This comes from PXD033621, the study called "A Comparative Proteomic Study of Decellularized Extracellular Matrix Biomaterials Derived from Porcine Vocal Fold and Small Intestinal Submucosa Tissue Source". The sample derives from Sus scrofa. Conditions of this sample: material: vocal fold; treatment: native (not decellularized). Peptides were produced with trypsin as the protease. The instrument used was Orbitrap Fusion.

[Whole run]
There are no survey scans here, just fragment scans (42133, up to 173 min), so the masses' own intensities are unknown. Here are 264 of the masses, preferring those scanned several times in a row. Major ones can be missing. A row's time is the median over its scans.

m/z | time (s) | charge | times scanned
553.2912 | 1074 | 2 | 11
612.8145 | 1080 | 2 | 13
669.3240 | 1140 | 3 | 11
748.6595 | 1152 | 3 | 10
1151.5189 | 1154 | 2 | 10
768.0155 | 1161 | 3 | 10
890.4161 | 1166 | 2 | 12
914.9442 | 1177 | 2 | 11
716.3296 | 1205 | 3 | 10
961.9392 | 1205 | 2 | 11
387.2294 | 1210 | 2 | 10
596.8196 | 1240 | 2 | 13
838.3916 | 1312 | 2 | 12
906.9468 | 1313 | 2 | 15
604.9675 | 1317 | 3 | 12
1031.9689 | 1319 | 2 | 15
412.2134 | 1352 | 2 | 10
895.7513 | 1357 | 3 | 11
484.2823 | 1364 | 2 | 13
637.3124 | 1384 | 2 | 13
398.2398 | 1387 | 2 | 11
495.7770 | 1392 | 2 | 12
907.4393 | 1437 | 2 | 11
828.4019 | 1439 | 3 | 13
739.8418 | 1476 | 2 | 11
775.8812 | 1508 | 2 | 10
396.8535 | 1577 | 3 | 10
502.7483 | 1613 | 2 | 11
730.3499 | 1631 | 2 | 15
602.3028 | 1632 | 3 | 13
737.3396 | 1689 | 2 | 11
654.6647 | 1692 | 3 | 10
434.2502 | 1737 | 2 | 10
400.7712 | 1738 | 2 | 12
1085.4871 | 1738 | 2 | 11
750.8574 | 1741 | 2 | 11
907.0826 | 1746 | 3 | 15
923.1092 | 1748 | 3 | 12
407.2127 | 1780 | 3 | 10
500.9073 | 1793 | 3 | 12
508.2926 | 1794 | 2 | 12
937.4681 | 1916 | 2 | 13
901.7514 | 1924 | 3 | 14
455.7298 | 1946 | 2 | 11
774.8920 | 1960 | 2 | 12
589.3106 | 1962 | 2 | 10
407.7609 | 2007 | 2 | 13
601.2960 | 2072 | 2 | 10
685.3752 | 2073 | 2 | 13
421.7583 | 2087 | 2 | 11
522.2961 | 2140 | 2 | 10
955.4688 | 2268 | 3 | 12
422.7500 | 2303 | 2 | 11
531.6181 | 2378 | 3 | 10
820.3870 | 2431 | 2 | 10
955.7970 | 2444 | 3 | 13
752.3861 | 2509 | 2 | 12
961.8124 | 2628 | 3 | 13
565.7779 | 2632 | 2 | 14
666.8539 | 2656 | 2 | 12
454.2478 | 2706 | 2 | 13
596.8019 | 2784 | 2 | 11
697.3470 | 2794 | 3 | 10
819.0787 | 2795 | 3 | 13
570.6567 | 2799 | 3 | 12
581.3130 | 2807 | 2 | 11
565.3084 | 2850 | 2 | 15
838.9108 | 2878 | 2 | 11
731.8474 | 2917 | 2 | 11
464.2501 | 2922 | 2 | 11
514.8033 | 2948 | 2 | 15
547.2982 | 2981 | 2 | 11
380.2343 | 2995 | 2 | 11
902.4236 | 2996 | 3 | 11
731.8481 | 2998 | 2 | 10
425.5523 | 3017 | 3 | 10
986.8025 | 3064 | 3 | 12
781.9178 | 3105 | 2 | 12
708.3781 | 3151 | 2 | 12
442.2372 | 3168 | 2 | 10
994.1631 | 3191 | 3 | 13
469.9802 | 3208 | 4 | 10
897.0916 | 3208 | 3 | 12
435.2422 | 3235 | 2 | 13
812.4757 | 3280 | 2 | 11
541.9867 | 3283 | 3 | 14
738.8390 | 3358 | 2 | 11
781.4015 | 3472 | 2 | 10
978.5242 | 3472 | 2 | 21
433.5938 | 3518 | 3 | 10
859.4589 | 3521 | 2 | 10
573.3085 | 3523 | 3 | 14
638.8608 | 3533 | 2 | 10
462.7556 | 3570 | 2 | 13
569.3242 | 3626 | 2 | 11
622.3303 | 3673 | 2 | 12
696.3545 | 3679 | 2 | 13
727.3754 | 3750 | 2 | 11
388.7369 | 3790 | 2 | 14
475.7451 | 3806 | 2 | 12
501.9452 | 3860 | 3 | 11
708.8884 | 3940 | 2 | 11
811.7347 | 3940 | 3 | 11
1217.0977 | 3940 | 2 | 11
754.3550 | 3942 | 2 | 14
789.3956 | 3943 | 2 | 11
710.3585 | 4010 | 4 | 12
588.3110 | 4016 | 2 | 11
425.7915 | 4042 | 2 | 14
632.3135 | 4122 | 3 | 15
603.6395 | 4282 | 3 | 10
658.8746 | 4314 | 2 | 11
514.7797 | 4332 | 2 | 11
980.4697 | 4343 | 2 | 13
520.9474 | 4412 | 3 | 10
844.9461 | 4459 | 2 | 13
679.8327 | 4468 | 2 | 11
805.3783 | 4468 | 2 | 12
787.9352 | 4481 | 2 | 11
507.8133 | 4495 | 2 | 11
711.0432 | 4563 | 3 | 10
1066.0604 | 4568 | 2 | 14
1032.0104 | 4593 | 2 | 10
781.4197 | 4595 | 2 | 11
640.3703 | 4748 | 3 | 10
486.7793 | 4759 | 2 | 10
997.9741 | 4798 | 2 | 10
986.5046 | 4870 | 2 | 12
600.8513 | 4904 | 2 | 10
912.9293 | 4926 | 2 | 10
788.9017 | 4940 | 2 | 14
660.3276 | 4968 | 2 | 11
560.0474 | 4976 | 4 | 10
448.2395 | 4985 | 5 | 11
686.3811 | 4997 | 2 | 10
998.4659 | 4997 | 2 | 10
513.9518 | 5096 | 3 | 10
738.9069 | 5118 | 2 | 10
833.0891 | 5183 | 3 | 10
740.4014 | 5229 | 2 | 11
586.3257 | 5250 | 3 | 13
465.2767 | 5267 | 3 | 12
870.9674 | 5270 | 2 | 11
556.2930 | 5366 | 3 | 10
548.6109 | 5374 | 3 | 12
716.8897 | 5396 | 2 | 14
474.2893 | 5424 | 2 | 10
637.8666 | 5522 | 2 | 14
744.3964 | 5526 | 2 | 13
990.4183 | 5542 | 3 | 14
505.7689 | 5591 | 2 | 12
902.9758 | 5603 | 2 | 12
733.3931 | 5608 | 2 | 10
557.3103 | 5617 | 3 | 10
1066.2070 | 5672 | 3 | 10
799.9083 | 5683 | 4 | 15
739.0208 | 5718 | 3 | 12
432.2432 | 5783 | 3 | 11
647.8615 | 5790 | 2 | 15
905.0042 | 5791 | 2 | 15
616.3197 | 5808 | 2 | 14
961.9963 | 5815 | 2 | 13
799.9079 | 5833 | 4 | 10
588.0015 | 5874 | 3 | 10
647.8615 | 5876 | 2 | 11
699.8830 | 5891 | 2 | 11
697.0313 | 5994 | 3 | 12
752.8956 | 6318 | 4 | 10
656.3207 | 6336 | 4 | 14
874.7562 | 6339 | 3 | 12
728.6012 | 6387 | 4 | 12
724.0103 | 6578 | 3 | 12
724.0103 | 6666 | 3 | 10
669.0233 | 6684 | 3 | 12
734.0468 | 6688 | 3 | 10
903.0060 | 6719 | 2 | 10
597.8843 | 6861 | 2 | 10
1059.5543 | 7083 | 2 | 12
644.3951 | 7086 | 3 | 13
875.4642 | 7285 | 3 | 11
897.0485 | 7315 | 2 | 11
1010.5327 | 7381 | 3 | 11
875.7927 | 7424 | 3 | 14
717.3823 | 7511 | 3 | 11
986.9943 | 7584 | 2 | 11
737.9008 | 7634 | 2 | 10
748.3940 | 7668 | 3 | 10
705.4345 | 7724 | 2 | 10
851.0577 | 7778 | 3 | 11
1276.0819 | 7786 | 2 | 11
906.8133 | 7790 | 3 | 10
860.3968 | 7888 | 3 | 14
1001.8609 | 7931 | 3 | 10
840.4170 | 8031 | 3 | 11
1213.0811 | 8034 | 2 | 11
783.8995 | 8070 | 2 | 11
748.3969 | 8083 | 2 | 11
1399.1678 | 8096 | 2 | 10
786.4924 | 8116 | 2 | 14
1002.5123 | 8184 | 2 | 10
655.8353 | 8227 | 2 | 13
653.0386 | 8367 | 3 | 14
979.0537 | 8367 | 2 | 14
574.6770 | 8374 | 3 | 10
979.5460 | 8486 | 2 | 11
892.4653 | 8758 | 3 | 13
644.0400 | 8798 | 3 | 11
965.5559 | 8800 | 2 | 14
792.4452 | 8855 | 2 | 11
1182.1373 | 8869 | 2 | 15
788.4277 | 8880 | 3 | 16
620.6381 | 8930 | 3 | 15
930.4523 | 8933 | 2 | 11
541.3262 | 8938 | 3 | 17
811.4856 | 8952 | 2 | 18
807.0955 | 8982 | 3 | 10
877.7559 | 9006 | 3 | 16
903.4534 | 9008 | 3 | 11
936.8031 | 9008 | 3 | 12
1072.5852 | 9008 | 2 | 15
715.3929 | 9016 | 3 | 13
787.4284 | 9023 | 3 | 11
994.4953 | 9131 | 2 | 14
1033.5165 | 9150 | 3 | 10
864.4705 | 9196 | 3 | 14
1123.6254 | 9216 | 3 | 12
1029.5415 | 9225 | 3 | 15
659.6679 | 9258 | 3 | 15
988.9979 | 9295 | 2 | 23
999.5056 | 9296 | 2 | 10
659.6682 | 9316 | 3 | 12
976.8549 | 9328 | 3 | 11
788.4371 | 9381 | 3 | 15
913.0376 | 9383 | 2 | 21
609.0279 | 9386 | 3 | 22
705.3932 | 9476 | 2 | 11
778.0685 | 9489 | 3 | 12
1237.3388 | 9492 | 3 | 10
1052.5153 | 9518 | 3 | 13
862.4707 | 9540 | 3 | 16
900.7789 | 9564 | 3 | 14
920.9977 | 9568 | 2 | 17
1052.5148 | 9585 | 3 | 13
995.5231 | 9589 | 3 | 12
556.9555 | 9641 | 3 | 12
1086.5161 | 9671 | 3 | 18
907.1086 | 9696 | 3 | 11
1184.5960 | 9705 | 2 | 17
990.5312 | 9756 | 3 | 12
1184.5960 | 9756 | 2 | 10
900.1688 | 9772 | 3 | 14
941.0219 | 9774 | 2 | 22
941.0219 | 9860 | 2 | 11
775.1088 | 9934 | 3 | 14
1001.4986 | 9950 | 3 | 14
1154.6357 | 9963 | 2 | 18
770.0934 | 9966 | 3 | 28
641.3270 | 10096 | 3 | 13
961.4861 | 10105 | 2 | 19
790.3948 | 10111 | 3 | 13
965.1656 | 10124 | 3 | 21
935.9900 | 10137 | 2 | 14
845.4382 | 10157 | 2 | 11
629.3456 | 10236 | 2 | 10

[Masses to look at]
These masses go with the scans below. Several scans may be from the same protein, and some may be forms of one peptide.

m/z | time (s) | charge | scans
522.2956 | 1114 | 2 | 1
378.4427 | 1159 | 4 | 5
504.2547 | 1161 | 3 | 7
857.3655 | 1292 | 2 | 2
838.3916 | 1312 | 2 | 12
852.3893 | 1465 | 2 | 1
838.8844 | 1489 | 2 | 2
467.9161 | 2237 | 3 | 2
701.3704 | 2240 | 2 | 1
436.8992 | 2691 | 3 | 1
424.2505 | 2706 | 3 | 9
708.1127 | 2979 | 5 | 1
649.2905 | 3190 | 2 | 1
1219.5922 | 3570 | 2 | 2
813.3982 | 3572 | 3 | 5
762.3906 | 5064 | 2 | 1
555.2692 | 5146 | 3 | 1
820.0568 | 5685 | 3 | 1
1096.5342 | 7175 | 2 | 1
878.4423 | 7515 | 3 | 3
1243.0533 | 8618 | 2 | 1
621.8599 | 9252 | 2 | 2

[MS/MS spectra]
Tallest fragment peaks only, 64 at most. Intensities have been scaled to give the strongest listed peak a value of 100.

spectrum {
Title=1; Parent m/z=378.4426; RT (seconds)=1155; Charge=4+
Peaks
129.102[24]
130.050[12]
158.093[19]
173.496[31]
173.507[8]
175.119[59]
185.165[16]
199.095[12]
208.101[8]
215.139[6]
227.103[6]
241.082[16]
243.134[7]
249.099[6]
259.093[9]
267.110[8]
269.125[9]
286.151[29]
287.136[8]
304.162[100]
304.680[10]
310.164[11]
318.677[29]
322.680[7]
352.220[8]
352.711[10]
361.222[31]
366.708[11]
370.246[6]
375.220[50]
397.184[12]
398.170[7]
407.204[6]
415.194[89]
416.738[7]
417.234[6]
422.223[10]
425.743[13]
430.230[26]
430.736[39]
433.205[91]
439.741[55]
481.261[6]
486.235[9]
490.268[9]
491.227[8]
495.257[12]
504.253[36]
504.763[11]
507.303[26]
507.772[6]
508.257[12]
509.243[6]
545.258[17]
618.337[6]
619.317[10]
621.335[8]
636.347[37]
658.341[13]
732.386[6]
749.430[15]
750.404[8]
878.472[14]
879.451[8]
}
First choice: KLQHELEEAEER
Confidence in the match: 99%
Protein: Myosin-1 (MYH1, Q9TV61) (or a close relative)
Peak identities:
y2 304.16
y3 433.21
y3-H2O 415.19
y1 175.12
b7²⁺ 439.74
b6²⁺ 375.22
b7-H2O²⁺ 430.74
b5 636.35
prec³⁺ 504.25
b5²⁺ 318.68
y2-H2O 286.15
b4 507.30
y1-NH3 158.09
internal EE-H2O 241.08
b6 749.43
b7 878.47
b8-H2O²⁺ 495.26
b5-NH3²⁺ 310.16
b6-NH3²⁺ 366.71
b5-NH3 619.32
internal EE 259.09
y4-H2O 486.24
internal HE 267.11
y2-NH3 287.14
y3-H2O²⁺ 208.10
internal EL 243.13
b5-H2O 618.34
internal EL-CO 215.14
b3 370.25
internal HE-H2O 249.10

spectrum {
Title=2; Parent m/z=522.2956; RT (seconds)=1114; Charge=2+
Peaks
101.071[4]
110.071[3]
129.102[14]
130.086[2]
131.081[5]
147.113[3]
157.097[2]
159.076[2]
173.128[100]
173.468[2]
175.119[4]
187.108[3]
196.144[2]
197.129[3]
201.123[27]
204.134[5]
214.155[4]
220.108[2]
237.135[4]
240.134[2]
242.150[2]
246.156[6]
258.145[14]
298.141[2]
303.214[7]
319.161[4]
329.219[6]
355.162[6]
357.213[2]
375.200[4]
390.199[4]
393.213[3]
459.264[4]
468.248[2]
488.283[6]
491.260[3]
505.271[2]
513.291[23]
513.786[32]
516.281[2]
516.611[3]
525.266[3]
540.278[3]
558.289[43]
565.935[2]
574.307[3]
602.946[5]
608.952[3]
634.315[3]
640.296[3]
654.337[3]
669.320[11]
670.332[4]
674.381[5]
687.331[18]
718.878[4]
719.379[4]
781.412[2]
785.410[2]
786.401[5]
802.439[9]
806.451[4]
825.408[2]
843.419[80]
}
First choice: QIQK(cm)LEAR
Confidence in the match: 35%
Alternative assignments: QLQK(cm)LEAR (prob. 35%); other (prob. 30%)
I/L variants: identical fragment masses.
Protein: Myosin-1 (MYH1, Q9TV61) (or a close relative), if the peptide is right
Peak identities for the first candidate:
prec-NH3²⁺ 513.79
prec-H2O²⁺ 513.29
y6 802.44
y4 488.28
y2 246.16
y5 674.38
a2 214.16
y3 375.20
y1 175.12
a1 101.07
y6-NH3²⁺ 393.21
y6-NH3 785.41
b6-NH3 781.41
b2 242.15

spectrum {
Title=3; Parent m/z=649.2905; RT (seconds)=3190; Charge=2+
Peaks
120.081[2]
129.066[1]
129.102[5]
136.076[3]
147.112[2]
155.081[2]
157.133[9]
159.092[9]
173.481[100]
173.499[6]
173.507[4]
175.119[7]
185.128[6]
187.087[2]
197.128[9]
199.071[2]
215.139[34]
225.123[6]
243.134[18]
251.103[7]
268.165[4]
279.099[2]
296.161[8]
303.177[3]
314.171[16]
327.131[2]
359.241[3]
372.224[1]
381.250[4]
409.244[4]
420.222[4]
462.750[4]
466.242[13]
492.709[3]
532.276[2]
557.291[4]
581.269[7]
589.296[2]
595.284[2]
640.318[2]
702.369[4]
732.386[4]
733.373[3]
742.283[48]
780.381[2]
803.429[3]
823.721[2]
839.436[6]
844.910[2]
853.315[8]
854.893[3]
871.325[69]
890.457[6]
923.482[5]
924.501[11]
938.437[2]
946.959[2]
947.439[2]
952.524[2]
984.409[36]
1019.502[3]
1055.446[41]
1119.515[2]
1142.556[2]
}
First choice: ELALEC(cm)DYQR
Confidence in the match: 99%
Protein: Atypical kinase COQ8A, mitochondrial (COQ8A, A0A5G2R212)
Peak identities:
y6 871.33
y5 742.28
y8 1055.45
y7 984.41
a2 215.14
b2 243.13
b3 314.17
y3 466.24
internal LA-CO 157.13
b3-H2O 296.16
y6-H2O 853.32
y4 581.27
y1 175.12
internal DY-CO 251.10
b2-H2O 225.12
internal LA 185.13
b4-H2O 409.24
y2 303.18
immonium Y 136.08
y7²⁺ 492.71
internal DY 279.10
Likely also present: DTQIHLDDALR (2+), giving y3 359.24, y5 589.30, b5 595.28, y7 839.44, y8 952.52

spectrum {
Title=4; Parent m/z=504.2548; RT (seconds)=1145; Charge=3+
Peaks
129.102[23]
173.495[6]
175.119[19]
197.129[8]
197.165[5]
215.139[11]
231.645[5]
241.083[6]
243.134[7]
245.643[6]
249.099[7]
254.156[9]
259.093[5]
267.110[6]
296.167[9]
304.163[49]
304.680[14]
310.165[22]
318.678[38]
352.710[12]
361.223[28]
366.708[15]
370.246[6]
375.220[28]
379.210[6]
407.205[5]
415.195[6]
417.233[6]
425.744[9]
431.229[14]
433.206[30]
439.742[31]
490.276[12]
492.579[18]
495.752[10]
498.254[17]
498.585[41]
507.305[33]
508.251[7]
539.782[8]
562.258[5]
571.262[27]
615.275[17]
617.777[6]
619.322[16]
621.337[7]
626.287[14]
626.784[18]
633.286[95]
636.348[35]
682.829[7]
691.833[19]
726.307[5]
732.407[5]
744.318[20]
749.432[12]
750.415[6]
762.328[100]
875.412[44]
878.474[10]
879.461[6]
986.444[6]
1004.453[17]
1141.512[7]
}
Same neutral mass as scan 1, at another charge and at about the same time. The peaks in common include that scan's b5²⁺, b6, b6²⁺, b7, b7²⁺, y1, y2 and y3.
First choice: KLQHELEEAEER
Confidence in the match: 99%
Protein: Myosin-1 (MYH1, Q9TV61) (or a close relative)
Peak identities:
y6 762.33
y5 633.29
y2 304.16
y7 875.41
prec-NH3³⁺ 498.59
b5²⁺ 318.68
b5 636.35
b4 507.31
b7²⁺ 439.74
y3 433.21
b6²⁺ 375.22
y9²⁺ 571.26
b5-NH3²⁺ 310.17
y6-H2O 744.32
y1 175.12
y11²⁺ 691.83
y10-NH3²⁺ 626.78
prec-H2O³⁺ 498.25
y8 1004.45
y5-H2O 615.28
b5-NH3 619.32
b6-NH3²⁺ 366.71
b7-NH3²⁺ 431.23
y10-H2O²⁺ 626.29
b4-NH3 490.28
b6 749.43
internal EL-CO 215.14
b8-NH3²⁺ 495.75
b7 878.47
b4²⁺ 254.16
b9²⁺ 539.78
y9 1141.51
internal EL 243.13
y11-H2O²⁺ 682.83
internal HE-H2O 249.10
internal LQHE 508.25
y8-H2O 986.44
internal HE 267.11
internal LQH 379.21
b4-NH3²⁺ 245.64
b3 370.25
y3-H2O 415.20
internal EE-H2O 241.08
b6-NH3 732.41
y9-H2O²⁺ 562.26
internal EE 259.09

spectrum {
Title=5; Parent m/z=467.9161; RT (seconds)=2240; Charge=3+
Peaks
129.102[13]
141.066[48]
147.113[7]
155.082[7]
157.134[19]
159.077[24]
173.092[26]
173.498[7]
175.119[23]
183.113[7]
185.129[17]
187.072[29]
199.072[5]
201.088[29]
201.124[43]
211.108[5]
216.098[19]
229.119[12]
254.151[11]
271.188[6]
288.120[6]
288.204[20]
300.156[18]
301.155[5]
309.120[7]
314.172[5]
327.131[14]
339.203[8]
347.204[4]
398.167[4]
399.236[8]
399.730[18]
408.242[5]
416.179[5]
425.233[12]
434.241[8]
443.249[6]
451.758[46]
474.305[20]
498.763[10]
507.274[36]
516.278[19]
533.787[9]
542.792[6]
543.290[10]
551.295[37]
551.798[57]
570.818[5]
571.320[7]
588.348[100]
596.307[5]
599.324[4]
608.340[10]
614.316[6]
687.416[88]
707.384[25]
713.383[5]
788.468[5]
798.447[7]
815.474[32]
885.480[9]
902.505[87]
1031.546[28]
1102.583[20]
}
First choice: ADIAESQVNK(cm)LR
Confidence in the match: 75%
Alternative assignments: other (prob. 25%)
Protein: Myosin-1 (MYH1, Q9TV61) (or a close relative), if the peptide is right
Peak identities:
y4 588.35
y5 687.42
y7 902.51
y9²⁺ 551.80
y7²⁺ 451.76
internal DI-CO 201.12
y8-H2O²⁺ 507.27
y6 815.47
b2 187.07
internal AE 201.09
y8 1031.55
internal AE-CO 173.09
a2 159.08
y1 175.12
y3 474.31
y2 288.20
y9 1102.58
internal IA-CO 157.13
internal SQ 216.10
y8²⁺ 516.28
y6-NH3²⁺ 399.73
b3 300.16
internal IA 185.13
internal DI 229.12
y10²⁺ 608.34
y7-NH3 885.48
y4-NH3 571.32
y6-NH3 798.45
y9-H2O²⁺ 542.79
b11²⁺ 614.32
internal AES 288.12
y7-NH3²⁺ 443.25
internal IAE 314.17
y6²⁺ 408.24
internal AESQ 416.18

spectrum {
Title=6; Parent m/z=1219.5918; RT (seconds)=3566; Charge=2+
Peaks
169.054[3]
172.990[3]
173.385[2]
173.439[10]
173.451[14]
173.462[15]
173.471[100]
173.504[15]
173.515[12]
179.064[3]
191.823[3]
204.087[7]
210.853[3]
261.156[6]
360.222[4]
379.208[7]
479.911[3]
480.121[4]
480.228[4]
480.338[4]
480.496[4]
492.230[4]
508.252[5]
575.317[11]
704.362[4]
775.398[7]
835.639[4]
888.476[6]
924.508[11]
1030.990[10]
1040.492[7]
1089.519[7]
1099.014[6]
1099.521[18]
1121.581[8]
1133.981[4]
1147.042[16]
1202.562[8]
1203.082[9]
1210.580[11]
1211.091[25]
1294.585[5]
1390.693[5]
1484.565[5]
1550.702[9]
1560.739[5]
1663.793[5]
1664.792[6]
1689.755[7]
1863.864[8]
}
First choice: LQHELEEAEERADIAESQVNK
Confidence in the match: 90%
Protein: Myosin-1 (MYH1, Q9TV61) (or a close relative)
Peak identities:
prec-NH3²⁺ 1211.09
y5 575.32
prec-H2O²⁺ 1210.58
b18-H2O²⁺ 1030.99
b13 1550.70
b16 1863.86
b19²⁺ 1089.52
b3 379.21
y7 775.40
y19²⁺ 1099.01
y8 888.48
y2 261.16
b14 13C 1664.79
b14 1663.79
b4 508.25
y6 704.36
y3 360.22

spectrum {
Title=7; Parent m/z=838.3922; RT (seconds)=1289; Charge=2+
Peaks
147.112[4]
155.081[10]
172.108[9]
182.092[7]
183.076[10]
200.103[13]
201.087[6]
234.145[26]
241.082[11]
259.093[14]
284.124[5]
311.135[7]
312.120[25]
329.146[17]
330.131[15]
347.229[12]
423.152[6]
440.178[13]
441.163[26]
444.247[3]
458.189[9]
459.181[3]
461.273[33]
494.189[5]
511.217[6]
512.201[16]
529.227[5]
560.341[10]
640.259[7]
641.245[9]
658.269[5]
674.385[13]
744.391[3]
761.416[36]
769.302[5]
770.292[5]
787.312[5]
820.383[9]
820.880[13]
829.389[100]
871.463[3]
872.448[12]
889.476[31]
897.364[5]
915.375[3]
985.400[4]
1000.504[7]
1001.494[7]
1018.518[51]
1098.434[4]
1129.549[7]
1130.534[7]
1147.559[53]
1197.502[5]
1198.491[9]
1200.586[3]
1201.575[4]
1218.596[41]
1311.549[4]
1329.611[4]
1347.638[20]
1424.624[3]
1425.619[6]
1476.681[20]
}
First choice: QAEEAEEQSNVNLSK
Confidence in the match: 99%
Protein: Myosin-1 (MYH1, Q9TV61) (or a close relative)
Peak identities:
prec-H2O²⁺ 829.39
y10 1147.56
y9 1018.52
y11 1218.60
y7 761.42
y4 461.27
y8 889.48
b4-NH3 441.16
y2 234.15
b3-NH3 312.12
y12 1347.64
y13 1476.68
b3 329.15
b5-NH3 512.20
internal AEE 330.13
internal EE 259.09
b2 200.10
b4-H2O 440.18
y6 674.39
y8-NH3 872.45
y3 347.23
internal EE-H2O 241.08
y5 560.34
b2-NH3 183.08
b4 458.19
b11-NH3 1198.49
b6-NH3 641.25
a2 172.11
y10-H2O 1129.55
b2-H2O 182.09
b3-H2O 311.14
b6-H2O 640.26
y9-H2O 1000.50
y10-NH3 1130.53
y9-NH3 1001.49
b13-NH3 1425.62
b5-H2O 511.22
internal AE 201.09
b5 529.23
b7-H2O 769.30
b6 658.27
b7-NH3 770.29
b8-H2O 897.36
b7 787.31
b11-H2O 1197.50
y1 147.11
y11-NH3 1201.58
b12-H2O 1311.55
b10-H2O 1098.43
internal EQSN 459.18
y4-NH3 444.25
b8 915.38
y11-H2O 1200.59
y7-NH3 744.39
b13-H2O 1424.62
y8-H2O 871.46

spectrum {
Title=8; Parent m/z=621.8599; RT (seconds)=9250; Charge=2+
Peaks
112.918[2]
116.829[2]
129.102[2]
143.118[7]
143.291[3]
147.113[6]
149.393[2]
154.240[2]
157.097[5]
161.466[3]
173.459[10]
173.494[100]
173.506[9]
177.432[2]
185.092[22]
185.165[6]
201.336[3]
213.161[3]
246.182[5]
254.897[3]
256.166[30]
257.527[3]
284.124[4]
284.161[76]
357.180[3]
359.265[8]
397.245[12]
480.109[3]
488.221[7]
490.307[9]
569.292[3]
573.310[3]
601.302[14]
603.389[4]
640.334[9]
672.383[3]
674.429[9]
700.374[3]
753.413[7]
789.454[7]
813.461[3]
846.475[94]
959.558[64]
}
First choice: (ac)-AAVLGDALMLVK
Confidence in the match: 99%
Protein: Atypical kinase COQ8A, mitochondrial (COQ8A, A0A5G2R212)
Peak identities:
y8 846.48
b3 284.16
y9 959.56
a3 256.17
b2 185.09
b4 397.25
y6 674.43
y4 490.31
b7 640.33
y3 359.27
y7 789.45
b8 753.41
internal VL-CO 185.17
y1 147.11
y2 246.18
a2 157.10
y5 603.39
b6 569.29
internal VL 213.16
internal LGDA 357.18
y1-H2O 129.10

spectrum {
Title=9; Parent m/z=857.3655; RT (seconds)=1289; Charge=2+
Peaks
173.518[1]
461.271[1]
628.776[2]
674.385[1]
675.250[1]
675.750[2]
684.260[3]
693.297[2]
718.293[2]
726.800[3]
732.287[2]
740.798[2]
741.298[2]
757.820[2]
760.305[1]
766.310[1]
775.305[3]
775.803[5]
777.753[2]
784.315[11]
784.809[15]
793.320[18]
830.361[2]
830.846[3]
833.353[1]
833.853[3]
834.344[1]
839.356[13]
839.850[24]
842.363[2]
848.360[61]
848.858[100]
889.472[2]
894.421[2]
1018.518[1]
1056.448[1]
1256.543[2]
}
Compared with scan 7, this peptide measures about 37.95 Da heavier. Recurring here: scan 7's y4, y6 and y8. Moved by the same mass: that scan's y11 to 1256.54.
First choice: QAEEAEEQSNVNLSK plus a calcium ion in place of two protons (+37.947 Da), site not determined
Confidence in the match: 75%
Alternative assignments: other (prob. 25%)
Protein: Myosin-1 (MYH1, Q9TV61) (or a close relative), if the peptide is right
Peak identities:
prec-NH3²⁺ 848.86
prec-H2O²⁺ 848.36
y12²⁺ 693.30
y11²⁺ 628.78
y13²⁺ 757.82
y11 1256.54
y8 889.47
y4 461.27
y6 674.39

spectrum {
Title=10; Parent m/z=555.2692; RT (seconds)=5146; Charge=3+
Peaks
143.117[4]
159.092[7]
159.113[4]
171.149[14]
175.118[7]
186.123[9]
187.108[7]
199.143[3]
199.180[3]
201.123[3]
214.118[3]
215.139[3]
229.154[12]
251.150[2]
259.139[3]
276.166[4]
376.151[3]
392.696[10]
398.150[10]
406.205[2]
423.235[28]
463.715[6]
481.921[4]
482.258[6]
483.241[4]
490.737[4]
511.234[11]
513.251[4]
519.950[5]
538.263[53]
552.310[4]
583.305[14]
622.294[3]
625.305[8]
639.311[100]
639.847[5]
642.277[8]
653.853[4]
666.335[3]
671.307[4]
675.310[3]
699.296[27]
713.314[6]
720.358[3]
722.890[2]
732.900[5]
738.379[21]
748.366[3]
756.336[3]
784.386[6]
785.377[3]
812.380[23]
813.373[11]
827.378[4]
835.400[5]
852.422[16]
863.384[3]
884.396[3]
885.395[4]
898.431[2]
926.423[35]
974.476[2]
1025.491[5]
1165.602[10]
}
First choice: VC(cm)HLMGINVTDFTR
Confidence in the match: 99%
Protein: Myosin-11 (A0A480PTG0)
Peak identities:
y5 639.31
y4 538.26
b8 926.42
y3 423.24
b6 699.30
b7 812.38
y6 738.38
y7 852.42
b4 511.23
b3 398.15
internal NV-CO 186.12
b5 642.28
y1 175.12
a7 784.39
b8²⁺ 463.72
y7-NH3 835.40
b9 1025.49
y2 276.17
b9²⁺ 513.25
a4 483.24
internal VT 201.12
y2-NH3 259.14
internal NV 214.12
internal HL 251.15
y3-NH3 406.21
a8 898.43

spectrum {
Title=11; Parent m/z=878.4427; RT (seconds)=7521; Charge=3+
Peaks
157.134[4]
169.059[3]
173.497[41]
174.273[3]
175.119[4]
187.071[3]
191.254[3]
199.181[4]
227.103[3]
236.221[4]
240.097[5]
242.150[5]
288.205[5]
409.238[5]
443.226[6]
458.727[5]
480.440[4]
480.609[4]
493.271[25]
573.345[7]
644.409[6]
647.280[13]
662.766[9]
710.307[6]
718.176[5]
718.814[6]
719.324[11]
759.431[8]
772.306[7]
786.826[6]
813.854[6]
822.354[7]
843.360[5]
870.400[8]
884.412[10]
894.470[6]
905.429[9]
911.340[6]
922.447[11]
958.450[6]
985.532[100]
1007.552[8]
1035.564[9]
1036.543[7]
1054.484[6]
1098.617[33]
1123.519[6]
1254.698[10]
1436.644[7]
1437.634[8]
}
First choice: QLFALSC(cm)TAEEQGVLPEDLSGVIR
Confidence in the match: 90%
Protein: Guanine nucleotide-binding protein G(i) subunit alpha-2 (GNAI2, Q06AS6)
Peak identities:
y9 985.53
y10 1098.62
y9²⁺ 493.27
b8 922.45
y12 1254.70
y7 759.43
b13 1436.64
b5 573.35
y6 644.41
b4-NH3 443.23
y2 288.21
b2 242.15
y1 175.12
internal PE 227.10

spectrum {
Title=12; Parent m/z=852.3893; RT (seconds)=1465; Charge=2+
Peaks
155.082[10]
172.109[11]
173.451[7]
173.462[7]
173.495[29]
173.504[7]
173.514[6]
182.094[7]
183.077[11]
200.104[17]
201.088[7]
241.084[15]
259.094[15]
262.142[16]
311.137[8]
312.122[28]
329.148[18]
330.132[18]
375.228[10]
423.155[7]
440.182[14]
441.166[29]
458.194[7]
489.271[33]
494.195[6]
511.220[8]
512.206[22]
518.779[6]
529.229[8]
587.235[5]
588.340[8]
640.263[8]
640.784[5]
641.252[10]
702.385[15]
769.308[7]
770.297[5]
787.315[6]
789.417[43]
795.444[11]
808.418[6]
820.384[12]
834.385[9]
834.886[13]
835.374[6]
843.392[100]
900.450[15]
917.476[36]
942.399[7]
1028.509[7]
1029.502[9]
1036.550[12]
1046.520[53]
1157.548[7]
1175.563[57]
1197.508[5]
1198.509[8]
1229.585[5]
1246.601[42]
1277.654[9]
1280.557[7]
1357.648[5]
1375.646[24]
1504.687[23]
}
Against scan 7, the neutral mass is about 27.99 Da heavier. Recurring here: scan 7's b2, b3, b4, b5 and b7. Shifted by that mass: scan 7's y2 to 262.14, y3 to 375.23, y4 to 489.27, y5 to 588.34, y6 to 702.39.
First choice: QAEEAEEQSNVNLS(fo)K
Confidence in the match: 90%
Protein: Myosin-1 (MYH1, Q9TV61) (or a close relative)
Peak identities:
prec-H2O²⁺ 843.39
y10 1175.56
y9 1046.52
y7 789.42
y11 1246.60
y8 917.48
y4 489.27
b4-NH3 441.17
b3-NH3 312.12
y12 1375.65
y13 1504.69
b5-NH3 512.21
internal AEE 330.13
b3 329.15
b2 200.10
y2 262.14
internal EE 259.09
y8-NH3 900.45
y6 702.39
internal EE-H2O 241.08
b4-H2O 440.18
a2 172.11
b2-NH3 183.08
b6-NH3 641.25
y3 375.23
y9-NH3 1029.50
b3-H2O 311.14
y5 588.34
b6-H2O 640.26
b5-H2O 511.22
b5 529.23
y10-H2O 1157.55
b4 458.19
y9-H2O 1028.51
internal AE 201.09
b2-H2O 182.09
b7-H2O 769.31
b7 787.32
b7-NH3 770.30
b11-H2O 1197.51
y11-NH3 1229.59

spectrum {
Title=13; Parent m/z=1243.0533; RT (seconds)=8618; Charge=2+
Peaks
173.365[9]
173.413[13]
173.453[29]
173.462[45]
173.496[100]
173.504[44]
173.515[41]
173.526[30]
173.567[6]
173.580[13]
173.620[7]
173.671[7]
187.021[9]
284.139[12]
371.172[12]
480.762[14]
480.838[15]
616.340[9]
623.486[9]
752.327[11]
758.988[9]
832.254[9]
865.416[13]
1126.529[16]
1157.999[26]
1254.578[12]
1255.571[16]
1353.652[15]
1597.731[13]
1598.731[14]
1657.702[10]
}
First choice: GLPWSC(cm)SVEDVQNFLSDC(cm)TIR
Confidence in the match: 90%
Protein: Heterogeneous nuclear ribonucleoprotein F (HNRNPF, A0A4X1U2Y8)
Peak identities:
y19²⁺ 1158.00
y9 1126.53
y10 13C 1255.57
y11 1353.65
y13 13C 1598.73
y13 1597.73
y7 865.42
y10 1254.58
y6 752.33

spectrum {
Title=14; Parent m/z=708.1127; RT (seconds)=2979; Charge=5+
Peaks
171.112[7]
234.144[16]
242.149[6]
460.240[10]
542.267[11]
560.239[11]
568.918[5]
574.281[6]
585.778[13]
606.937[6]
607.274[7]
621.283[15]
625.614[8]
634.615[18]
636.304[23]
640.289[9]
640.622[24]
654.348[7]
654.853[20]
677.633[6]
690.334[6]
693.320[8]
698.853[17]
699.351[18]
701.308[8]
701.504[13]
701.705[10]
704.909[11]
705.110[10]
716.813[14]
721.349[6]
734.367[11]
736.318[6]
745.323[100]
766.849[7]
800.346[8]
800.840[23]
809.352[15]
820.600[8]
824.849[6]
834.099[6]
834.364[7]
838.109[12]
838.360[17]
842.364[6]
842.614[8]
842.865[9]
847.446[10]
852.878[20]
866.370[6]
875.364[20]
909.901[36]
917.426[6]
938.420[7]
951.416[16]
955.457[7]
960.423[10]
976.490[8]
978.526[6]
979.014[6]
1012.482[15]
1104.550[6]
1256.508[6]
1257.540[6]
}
First choice: GLAEGDHGFHVHQFGDNTQGC(cm)TSAGPHFNPESK
Confidence in the match: 99%
Protein: Superoxide dismutase [Cu-Zn] (SOD1, P04178)
Peak identities:
y14²⁺ 745.32
b17²⁺ 909.90
b18³⁺ 640.62
y12²⁺ 636.30
y15-NH3²⁺ 800.84
b16²⁺ 852.88
b18-H2O²⁺ 951.42
y2 234.14
y9 1012.48
y15²⁺ 809.35
y13²⁺ 716.81
y11²⁺ 585.78
y10²⁺ 542.27
y4 460.24
b18²⁺ 960.42
y15-H2O²⁺ 800.35
b13²⁺ 693.32
b2 171.11
b14²⁺ 766.85
y8 955.46
b17³⁺ 13C 607.27
y5 574.28
b9-H2O 866.37
b24³⁺ 842.36
y14-H2O²⁺ 736.32
y6 721.35
b17³⁺ 606.94
b3 242.15
b16³⁺ 568.92

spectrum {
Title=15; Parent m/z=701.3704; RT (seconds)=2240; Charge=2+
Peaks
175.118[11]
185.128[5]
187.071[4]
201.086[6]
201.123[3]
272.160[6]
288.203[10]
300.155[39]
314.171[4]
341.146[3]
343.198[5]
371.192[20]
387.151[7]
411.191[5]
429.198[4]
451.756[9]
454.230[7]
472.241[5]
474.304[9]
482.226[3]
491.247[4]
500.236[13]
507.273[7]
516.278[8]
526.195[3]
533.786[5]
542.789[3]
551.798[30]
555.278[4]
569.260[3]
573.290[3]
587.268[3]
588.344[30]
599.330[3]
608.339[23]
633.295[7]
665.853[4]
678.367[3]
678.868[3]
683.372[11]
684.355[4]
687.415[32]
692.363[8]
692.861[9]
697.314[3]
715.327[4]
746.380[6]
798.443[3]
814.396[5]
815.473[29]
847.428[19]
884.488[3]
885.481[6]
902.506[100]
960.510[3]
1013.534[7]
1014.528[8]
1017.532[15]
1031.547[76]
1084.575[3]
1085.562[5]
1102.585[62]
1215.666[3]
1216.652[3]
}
First choice: ADIAESQVNK(cm)LR
Confidence in the match: 75%
Alternative assignments: other (prob. 25%)
Protein: Myosin-1 (MYH1, Q9TV61) (or a close relative), if the peptide is right
Peak identities:
y7 902.51
y8 1031.55
y9 1102.59
b3 300.16
y5 687.42
y4 588.34
y9²⁺ 551.80
y6 815.47
y10²⁺ 608.34
b4 371.19
b5 500.24
y1 175.12
y2 288.20
prec-NH3²⁺ 692.86
y3 474.30
y7²⁺ 451.76
y8-NH3 1014.53
y8²⁺ 516.28
prec-H2O²⁺ 692.36
y8-H2O²⁺ 507.27
y8-H2O 1013.53
internal AE 201.09
y7-NH3 885.48
a3 272.16
a4 343.20
y9-NH3 1085.56
b8 814.40
a5 472.24
internal IA 185.13
b2 187.07
y11²⁺ 665.85
b7 715.33
internal IAE 314.17
internal DIAE 429.20
y6-NH3 798.44
b6 587.27
y10 1215.67
y9-H2O 1084.58
y10-H2O²⁺ 599.33
y7-H2O 884.49
b5-H2O 482.23
y9-H2O²⁺ 542.79
b6-H2O 569.26
b7-H2O 697.31

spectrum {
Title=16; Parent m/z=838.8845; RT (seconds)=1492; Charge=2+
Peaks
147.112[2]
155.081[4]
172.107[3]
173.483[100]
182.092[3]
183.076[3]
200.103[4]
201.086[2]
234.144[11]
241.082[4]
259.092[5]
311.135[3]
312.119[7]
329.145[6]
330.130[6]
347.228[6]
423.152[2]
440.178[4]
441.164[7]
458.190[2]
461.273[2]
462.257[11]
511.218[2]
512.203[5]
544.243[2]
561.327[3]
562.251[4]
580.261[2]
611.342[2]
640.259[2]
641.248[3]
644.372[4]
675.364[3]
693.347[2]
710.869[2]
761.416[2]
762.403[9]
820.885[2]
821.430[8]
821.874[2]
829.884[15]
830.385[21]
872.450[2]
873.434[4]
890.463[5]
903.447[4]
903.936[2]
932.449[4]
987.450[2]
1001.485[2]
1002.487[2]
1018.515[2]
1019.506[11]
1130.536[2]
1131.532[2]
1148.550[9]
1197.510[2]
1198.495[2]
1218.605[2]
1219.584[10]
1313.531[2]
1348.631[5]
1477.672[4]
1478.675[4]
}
Against scan 7, this peptide measures about 0.98 Da heavier. Shared peaks include that scan's b2, b3, b4, y1, y2 and y3. Shifted by that mass: that scan's y4 to 462.26, y5 to 561.33, y6 to 675.36, y7 to 762.40, y8 to 890.46.
First choice: QAEEAEEQSNVN(deam)LSK
Confidence in the match: 98%
Protein: Myosin-1 (MYH1, Q9TV61) (or a close relative)
Peak identities:
prec-NH3²⁺ 830.39
prec-H2O²⁺ 829.88
y4 462.26
y9 1019.51
y2 234.14
y11 1219.58
y10 1148.55
y7 762.40
b3-NH3 312.12
b4-NH3 441.16
y3 347.23
b3 329.15
internal AEE 330.13
internal EE 259.09
b5-NH3 512.20
y8 890.46
y12 1348.63
y8-NH3 873.43
y13 13C 1478.68
internal EE-H2O 241.08
b2 200.10
y13 1477.67
b4-H2O 440.18
b2-NH3 183.08
y6 675.36
a2 172.11
b6-NH3 641.25
b3-H2O 311.14
b2-H2O 182.09
y5 561.33
b11-NH3 1198.50
y1 147.11
y9-NH3 1002.49
b11-H2O 1197.51
b6-H2O 640.26
b4 458.19
internal AE 201.09
y9-H2O 1001.49
b12-NH3 1313.53
b5-H2O 511.22
y8-H2O 872.45
y10-NH3 1131.53
y10-H2O 1130.54

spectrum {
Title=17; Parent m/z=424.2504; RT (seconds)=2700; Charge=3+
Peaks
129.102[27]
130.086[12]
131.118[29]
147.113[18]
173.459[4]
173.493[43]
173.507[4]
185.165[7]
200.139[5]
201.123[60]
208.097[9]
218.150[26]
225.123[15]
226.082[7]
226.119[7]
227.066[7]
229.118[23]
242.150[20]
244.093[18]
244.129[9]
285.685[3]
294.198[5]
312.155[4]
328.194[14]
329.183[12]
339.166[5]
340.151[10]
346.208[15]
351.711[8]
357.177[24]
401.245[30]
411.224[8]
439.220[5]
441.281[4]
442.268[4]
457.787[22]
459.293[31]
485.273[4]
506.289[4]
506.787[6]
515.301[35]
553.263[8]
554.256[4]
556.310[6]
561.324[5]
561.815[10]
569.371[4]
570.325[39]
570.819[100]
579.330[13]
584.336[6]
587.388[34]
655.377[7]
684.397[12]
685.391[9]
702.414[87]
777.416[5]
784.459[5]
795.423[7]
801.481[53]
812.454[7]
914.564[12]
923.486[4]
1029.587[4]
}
First choice: LQDLVDKLQAK
Confidence in the match: 99%
Protein: Myosin-1 (MYH1, Q9TV61) (or a close relative)
Peak identities:
y10-NH3²⁺ 570.82
y6 702.41
y2-NH3 201.12
y7 801.48
y10-H2O²⁺ 570.33
y9²⁺ 515.30
y5 587.39
y4 459.29
y7²⁺ 401.25
y1-H2O 129.10
y2 218.15
b3 357.18
internal DL 229.12
y8²⁺ 457.79
b2 242.15
y1 147.11
internal QD 244.09
y3 346.21
b2-NH3 225.12
y10²⁺ 579.33
y8 914.56
a3 329.18
y1-NH3 130.09
y6-H2O 684.40
b3-NH3 340.15
y6-NH3 685.39
internal DK 244.13
y6²⁺ 351.71
b7-NH3 795.42
b7 812.45
y9-NH3²⁺ 506.79
b3-H2O 339.17
y5²⁺ 294.20
y2-H2O 200.14
y7-NH3 784.46
y9 1029.59
internal DKLQ 485.27
y4-NH3 442.27
y4-H2O 441.28
y5-NH3²⁺ 285.69

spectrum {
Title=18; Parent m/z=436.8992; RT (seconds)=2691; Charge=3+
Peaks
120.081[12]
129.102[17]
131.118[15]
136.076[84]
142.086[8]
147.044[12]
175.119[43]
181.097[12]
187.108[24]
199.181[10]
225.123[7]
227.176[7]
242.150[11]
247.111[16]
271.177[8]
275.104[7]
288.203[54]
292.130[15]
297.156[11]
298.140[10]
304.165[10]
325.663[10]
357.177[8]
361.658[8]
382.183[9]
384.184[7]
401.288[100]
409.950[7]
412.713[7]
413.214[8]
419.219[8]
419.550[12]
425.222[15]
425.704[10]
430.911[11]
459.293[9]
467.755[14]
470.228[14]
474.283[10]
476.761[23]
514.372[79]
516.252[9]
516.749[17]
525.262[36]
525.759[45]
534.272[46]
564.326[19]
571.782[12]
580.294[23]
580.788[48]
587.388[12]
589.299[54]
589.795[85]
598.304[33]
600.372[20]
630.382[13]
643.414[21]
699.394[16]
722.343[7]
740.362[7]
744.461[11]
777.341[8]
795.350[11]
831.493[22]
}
Relative to scan 17, the neutral mass is about 37.95 Da heavier. The peaks in common include scan 17's b2, b3, y4 and y5. Shifted by that mass, divided by the ion's charge: that scan's y6 to 740.36, y8²⁺ to 476.76, y9²⁺ to 534.27, y10²⁺ to 598.30.
First choice: LQDLVDKLQAK plus a calcium ion in place of two protons (+37.947 Da), site not determined
Confidence in the match: 90%
Protein: Myosin-1 (MYH1, Q9TV61) (or a close relative)
Peak identities:
y10-NH3²⁺ 589.80
y10-H2O²⁺ 589.30
y9²⁺ 534.27
y9-NH3²⁺ 525.76
y10²⁺ 598.30
y8²⁺ 476.76
y1-H2O 129.10
y8-H2O²⁺ 467.76
y5 587.39
b2 242.15
b7²⁺ 425.70
y4 459.29
b3 357.18
b2-NH3 225.12
y6 740.36

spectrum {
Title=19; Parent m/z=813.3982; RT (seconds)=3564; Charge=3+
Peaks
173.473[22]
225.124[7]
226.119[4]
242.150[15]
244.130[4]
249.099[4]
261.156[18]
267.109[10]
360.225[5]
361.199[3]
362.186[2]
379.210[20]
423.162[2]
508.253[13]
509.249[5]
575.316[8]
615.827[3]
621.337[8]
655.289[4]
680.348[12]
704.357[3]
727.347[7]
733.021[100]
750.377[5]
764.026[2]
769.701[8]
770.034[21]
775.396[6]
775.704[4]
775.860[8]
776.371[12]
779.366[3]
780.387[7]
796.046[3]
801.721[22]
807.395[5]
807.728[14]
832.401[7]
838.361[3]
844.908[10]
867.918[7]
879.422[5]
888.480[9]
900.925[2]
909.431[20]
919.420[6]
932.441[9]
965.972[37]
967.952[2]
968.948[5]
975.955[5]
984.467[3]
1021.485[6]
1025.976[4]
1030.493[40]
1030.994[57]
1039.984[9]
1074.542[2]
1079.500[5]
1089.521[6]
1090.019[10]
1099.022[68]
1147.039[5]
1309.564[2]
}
The same neutral mass as scan 6, at another charge and at about the same time. The peaks in common include that scan's b19²⁺, y2, y3, y5, y6, y7, y8 and y19²⁺.
First choice: LQHELEEAEERADIAESQVNK
Confidence in the match: 99%
Protein: Myosin-1 (MYH1, Q9TV61) (or a close relative)
Peak identities:
y19³⁺ 733.02
y19²⁺ 1099.02
y18²⁺ 13C 1030.99
y18²⁺ 1030.49
y17²⁺ 965.97
y16²⁺ 909.43
b3 379.21
y2 261.16
b2 242.15
prec-NH3³⁺ 807.73
b4 508.25
y12²⁺ 680.35
y19-H2O²⁺ 1090.02
y15²⁺ 844.91
internal HE 267.11
b16²⁺ 932.44
y8 888.48
b18²⁺ 1039.98
y5 575.32
b13²⁺ 775.86
b5 621.34
y14²⁺ 780.39
b2-NH3 225.12
b15²⁺ 867.92
b14²⁺ 832.40
y7 775.40
b19²⁺ 1089.52
y18-H2O²⁺ 1021.49
b6 750.38
y3 360.23
prec-H2O³⁺ 807.40
b17²⁺ 975.96
b7 879.42
b9 1079.50
y20³⁺ 775.70
y2-NH3 244.13
internal HE-H2O 249.10
b3-H2O 361.20
y6 704.36
y11²⁺ 615.83
b3-NH3 362.19
y10 1074.54
y16-NH3²⁺ 900.93

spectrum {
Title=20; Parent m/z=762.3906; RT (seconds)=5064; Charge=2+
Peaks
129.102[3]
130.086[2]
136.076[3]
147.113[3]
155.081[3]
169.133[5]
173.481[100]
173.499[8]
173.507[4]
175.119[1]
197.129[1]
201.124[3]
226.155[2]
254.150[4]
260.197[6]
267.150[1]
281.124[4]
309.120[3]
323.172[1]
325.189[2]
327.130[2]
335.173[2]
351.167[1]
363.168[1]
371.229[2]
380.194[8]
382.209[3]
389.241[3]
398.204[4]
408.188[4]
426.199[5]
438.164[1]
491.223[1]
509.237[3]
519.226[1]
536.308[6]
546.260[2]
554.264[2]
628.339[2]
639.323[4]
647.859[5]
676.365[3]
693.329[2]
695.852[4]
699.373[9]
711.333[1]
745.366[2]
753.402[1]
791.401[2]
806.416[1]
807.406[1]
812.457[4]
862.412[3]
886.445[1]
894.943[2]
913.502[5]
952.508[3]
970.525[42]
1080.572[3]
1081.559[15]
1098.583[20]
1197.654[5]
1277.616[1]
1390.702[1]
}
First choice: GDGPVQGTIYFELK
Confidence in the match: 99%
Protein: Superoxide dismutase [Cu-Zn] (SOD1, P04178)
Peak identities:
y8 970.53
y9 1098.58
y9-NH3 1081.56
y5 699.37
y4 536.31
y2 260.20
y11²⁺ 647.86
y7 913.50
y10 1197.65
b5 426.20
internal PV-CO 169.13
y6 812.46
a5 398.20
b5-H2O 408.19
internal GPV 254.15
y9-H2O 1080.57
immonium Y 136.08
y1-H2O 129.10
internal GP 155.08
y1 147.11
y3 389.24
y8-H2O 952.51
b4-H2O 309.12
internal GPVQ 382.21
y12²⁺ 676.37
b4 327.13
y3-H2O 371.23
y1-NH3 130.09
internal PVQ 325.19
b9-H2O 807.41
internal PV 197.13

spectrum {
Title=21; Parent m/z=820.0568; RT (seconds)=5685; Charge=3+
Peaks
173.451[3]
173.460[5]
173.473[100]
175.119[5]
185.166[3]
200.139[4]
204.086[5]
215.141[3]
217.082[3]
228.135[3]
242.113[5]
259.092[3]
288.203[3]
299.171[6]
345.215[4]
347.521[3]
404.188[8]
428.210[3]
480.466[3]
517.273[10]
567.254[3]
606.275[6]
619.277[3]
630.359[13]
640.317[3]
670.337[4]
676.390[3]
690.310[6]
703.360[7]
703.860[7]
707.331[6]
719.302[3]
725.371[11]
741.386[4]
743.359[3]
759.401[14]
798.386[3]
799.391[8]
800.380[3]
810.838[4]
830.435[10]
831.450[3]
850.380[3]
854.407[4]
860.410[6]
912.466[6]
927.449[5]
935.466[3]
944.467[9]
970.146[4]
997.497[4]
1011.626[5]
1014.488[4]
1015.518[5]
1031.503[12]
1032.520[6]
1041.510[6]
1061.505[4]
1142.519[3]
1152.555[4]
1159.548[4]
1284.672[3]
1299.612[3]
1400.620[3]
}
First choice: LGQLEEELEEEQSNAELLNDR
Confidence in the match: 99%
Protein: a variant or close relative of Myosin-11 (A0A480PTG0)
Peak identities:
y6 759.40
y5 630.36
y9 1031.50
y7 830.44
y4 517.27
y8 944.47
b7 799.39
y3 404.19
b9 1041.51
b8 912.47
b3 299.17
y8-NH3 927.45
y1 175.12
b6 670.34
y6-H2O 741.39
y9-NH3 1014.49
y10 1159.55
b10-H2O 1152.56
b11 1299.61
y12-NH3 1400.62

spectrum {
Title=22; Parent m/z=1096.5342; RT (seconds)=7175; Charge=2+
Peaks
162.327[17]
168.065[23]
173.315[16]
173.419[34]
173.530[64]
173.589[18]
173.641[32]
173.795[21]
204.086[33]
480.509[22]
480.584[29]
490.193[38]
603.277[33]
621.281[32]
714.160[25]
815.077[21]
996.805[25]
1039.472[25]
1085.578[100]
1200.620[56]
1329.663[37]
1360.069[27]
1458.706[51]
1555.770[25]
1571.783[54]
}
First choice: SFSDALIEEDPQAALEELSK
Confidence in the match: 90%
Protein: Protein SGT1 homolog (SUGT1, A0A8D1T5E0)
Peak identities:
y10 1085.58
y11 1200.62
y14 1571.78
y13 1458.71
b5-H2O 490.19
y12 1329.66
b6-H2O 603.28
b6 621.28

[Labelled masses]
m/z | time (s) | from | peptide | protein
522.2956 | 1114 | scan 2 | QIQK(cm)LEAR (only a guess) | MYH1 (or a close relative), if the peptide is right
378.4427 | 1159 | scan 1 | KLQHELEEAEER | MYH1 (or a close relative)
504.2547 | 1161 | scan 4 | KLQHELEEAEER | MYH1 (or a close relative)
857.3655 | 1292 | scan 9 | QAEEAEEQSNVNLSK with a calcium ion in place of two protons (+37.947 Da) (unlocalised) (uncertain) | MYH1 (or a close relative), if the peptide is right
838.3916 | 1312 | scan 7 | QAEEAEEQSNVNLSK | MYH1 (or a close relative)
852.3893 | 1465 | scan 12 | QAEEAEEQSNVNLS(fo)K | MYH1 (or a close relative)
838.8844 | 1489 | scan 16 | QAEEAEEQSNVN(deam)LSK | MYH1 (or a close relative)
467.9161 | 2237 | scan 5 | ADIAESQVNK(cm)LR (uncertain) | MYH1 (or a close relative), if the peptide is right
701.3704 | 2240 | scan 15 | ADIAESQVNK(cm)LR (uncertain) | MYH1 (or a close relative), if the peptide is right
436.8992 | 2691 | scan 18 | LQDLVDKLQAK with a calcium ion in place of two protons (+37.947 Da) (unlocalised) | MYH1 (or a close relative)
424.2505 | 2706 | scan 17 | LQDLVDKLQAK | MYH1 (or a close relative)
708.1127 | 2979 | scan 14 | GLAEGDHGFHVHQFGDNTQGC(cm)TSAGPHFNPESK | SOD1
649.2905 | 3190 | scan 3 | ELALEC(cm)DYQR | COQ8A
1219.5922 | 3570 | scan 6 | LQHELEEAEERADIAESQVNK | MYH1 (or a close relative)
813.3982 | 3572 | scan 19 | LQHELEEAEERADIAESQVNK | MYH1 (or a close relative)
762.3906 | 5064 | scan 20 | GDGPVQGTIYFELK | SOD1
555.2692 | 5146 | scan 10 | VC(cm)HLMGINVTDFTR | Myosin-11 (A0A480PTG0)
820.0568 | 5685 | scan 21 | LGQLEEELEEEQSNAELLNDR | a variant or close relative of Myosin-11 (A0A480PTG0)
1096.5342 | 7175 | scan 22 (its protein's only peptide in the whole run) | SFSDALIEEDPQAALEELSK | SUGT1 (rests on one peptide)
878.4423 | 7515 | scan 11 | QLFALSC(cm)TAEEQGVLPEDLSGVIR | GNAI2
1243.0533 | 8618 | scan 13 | GLPWSC(cm)SVEDVQNFLSDC(cm)TIR | HNRNPF
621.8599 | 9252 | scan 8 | (ac)-AAVLGDALMLVK | COQ8A

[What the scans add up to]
- Scans 1, 4, 6, 7, 12, 16, 17, 18 and 19: 4 peptides of Myosin-1 (MYH1, Q9TV61). These scans cover residues 1868-1878, 1885-1899 and 1902-1923 of its 1939 residues. Each could also come from a close relative. Scans 2, 5, 9 and 15 may belong here too.
- Scans 3 and 8: 2 peptides of Atypical kinase COQ8A, mitochondrial (COQ8A, A0A5G2R212). These scans cover residues 2-13 and 430-439 of its 677 residues.
- Scans 10 and 21: 2 peptides of Myosin-11 (A0A480PTG0) or of its close relatives.
- Scans 14 and 20: 2 peptides of Superoxide dismutase [Cu-Zn] (SOD1, P04178). These scans cover residues 11-24 and 37-69 of its 153 residues.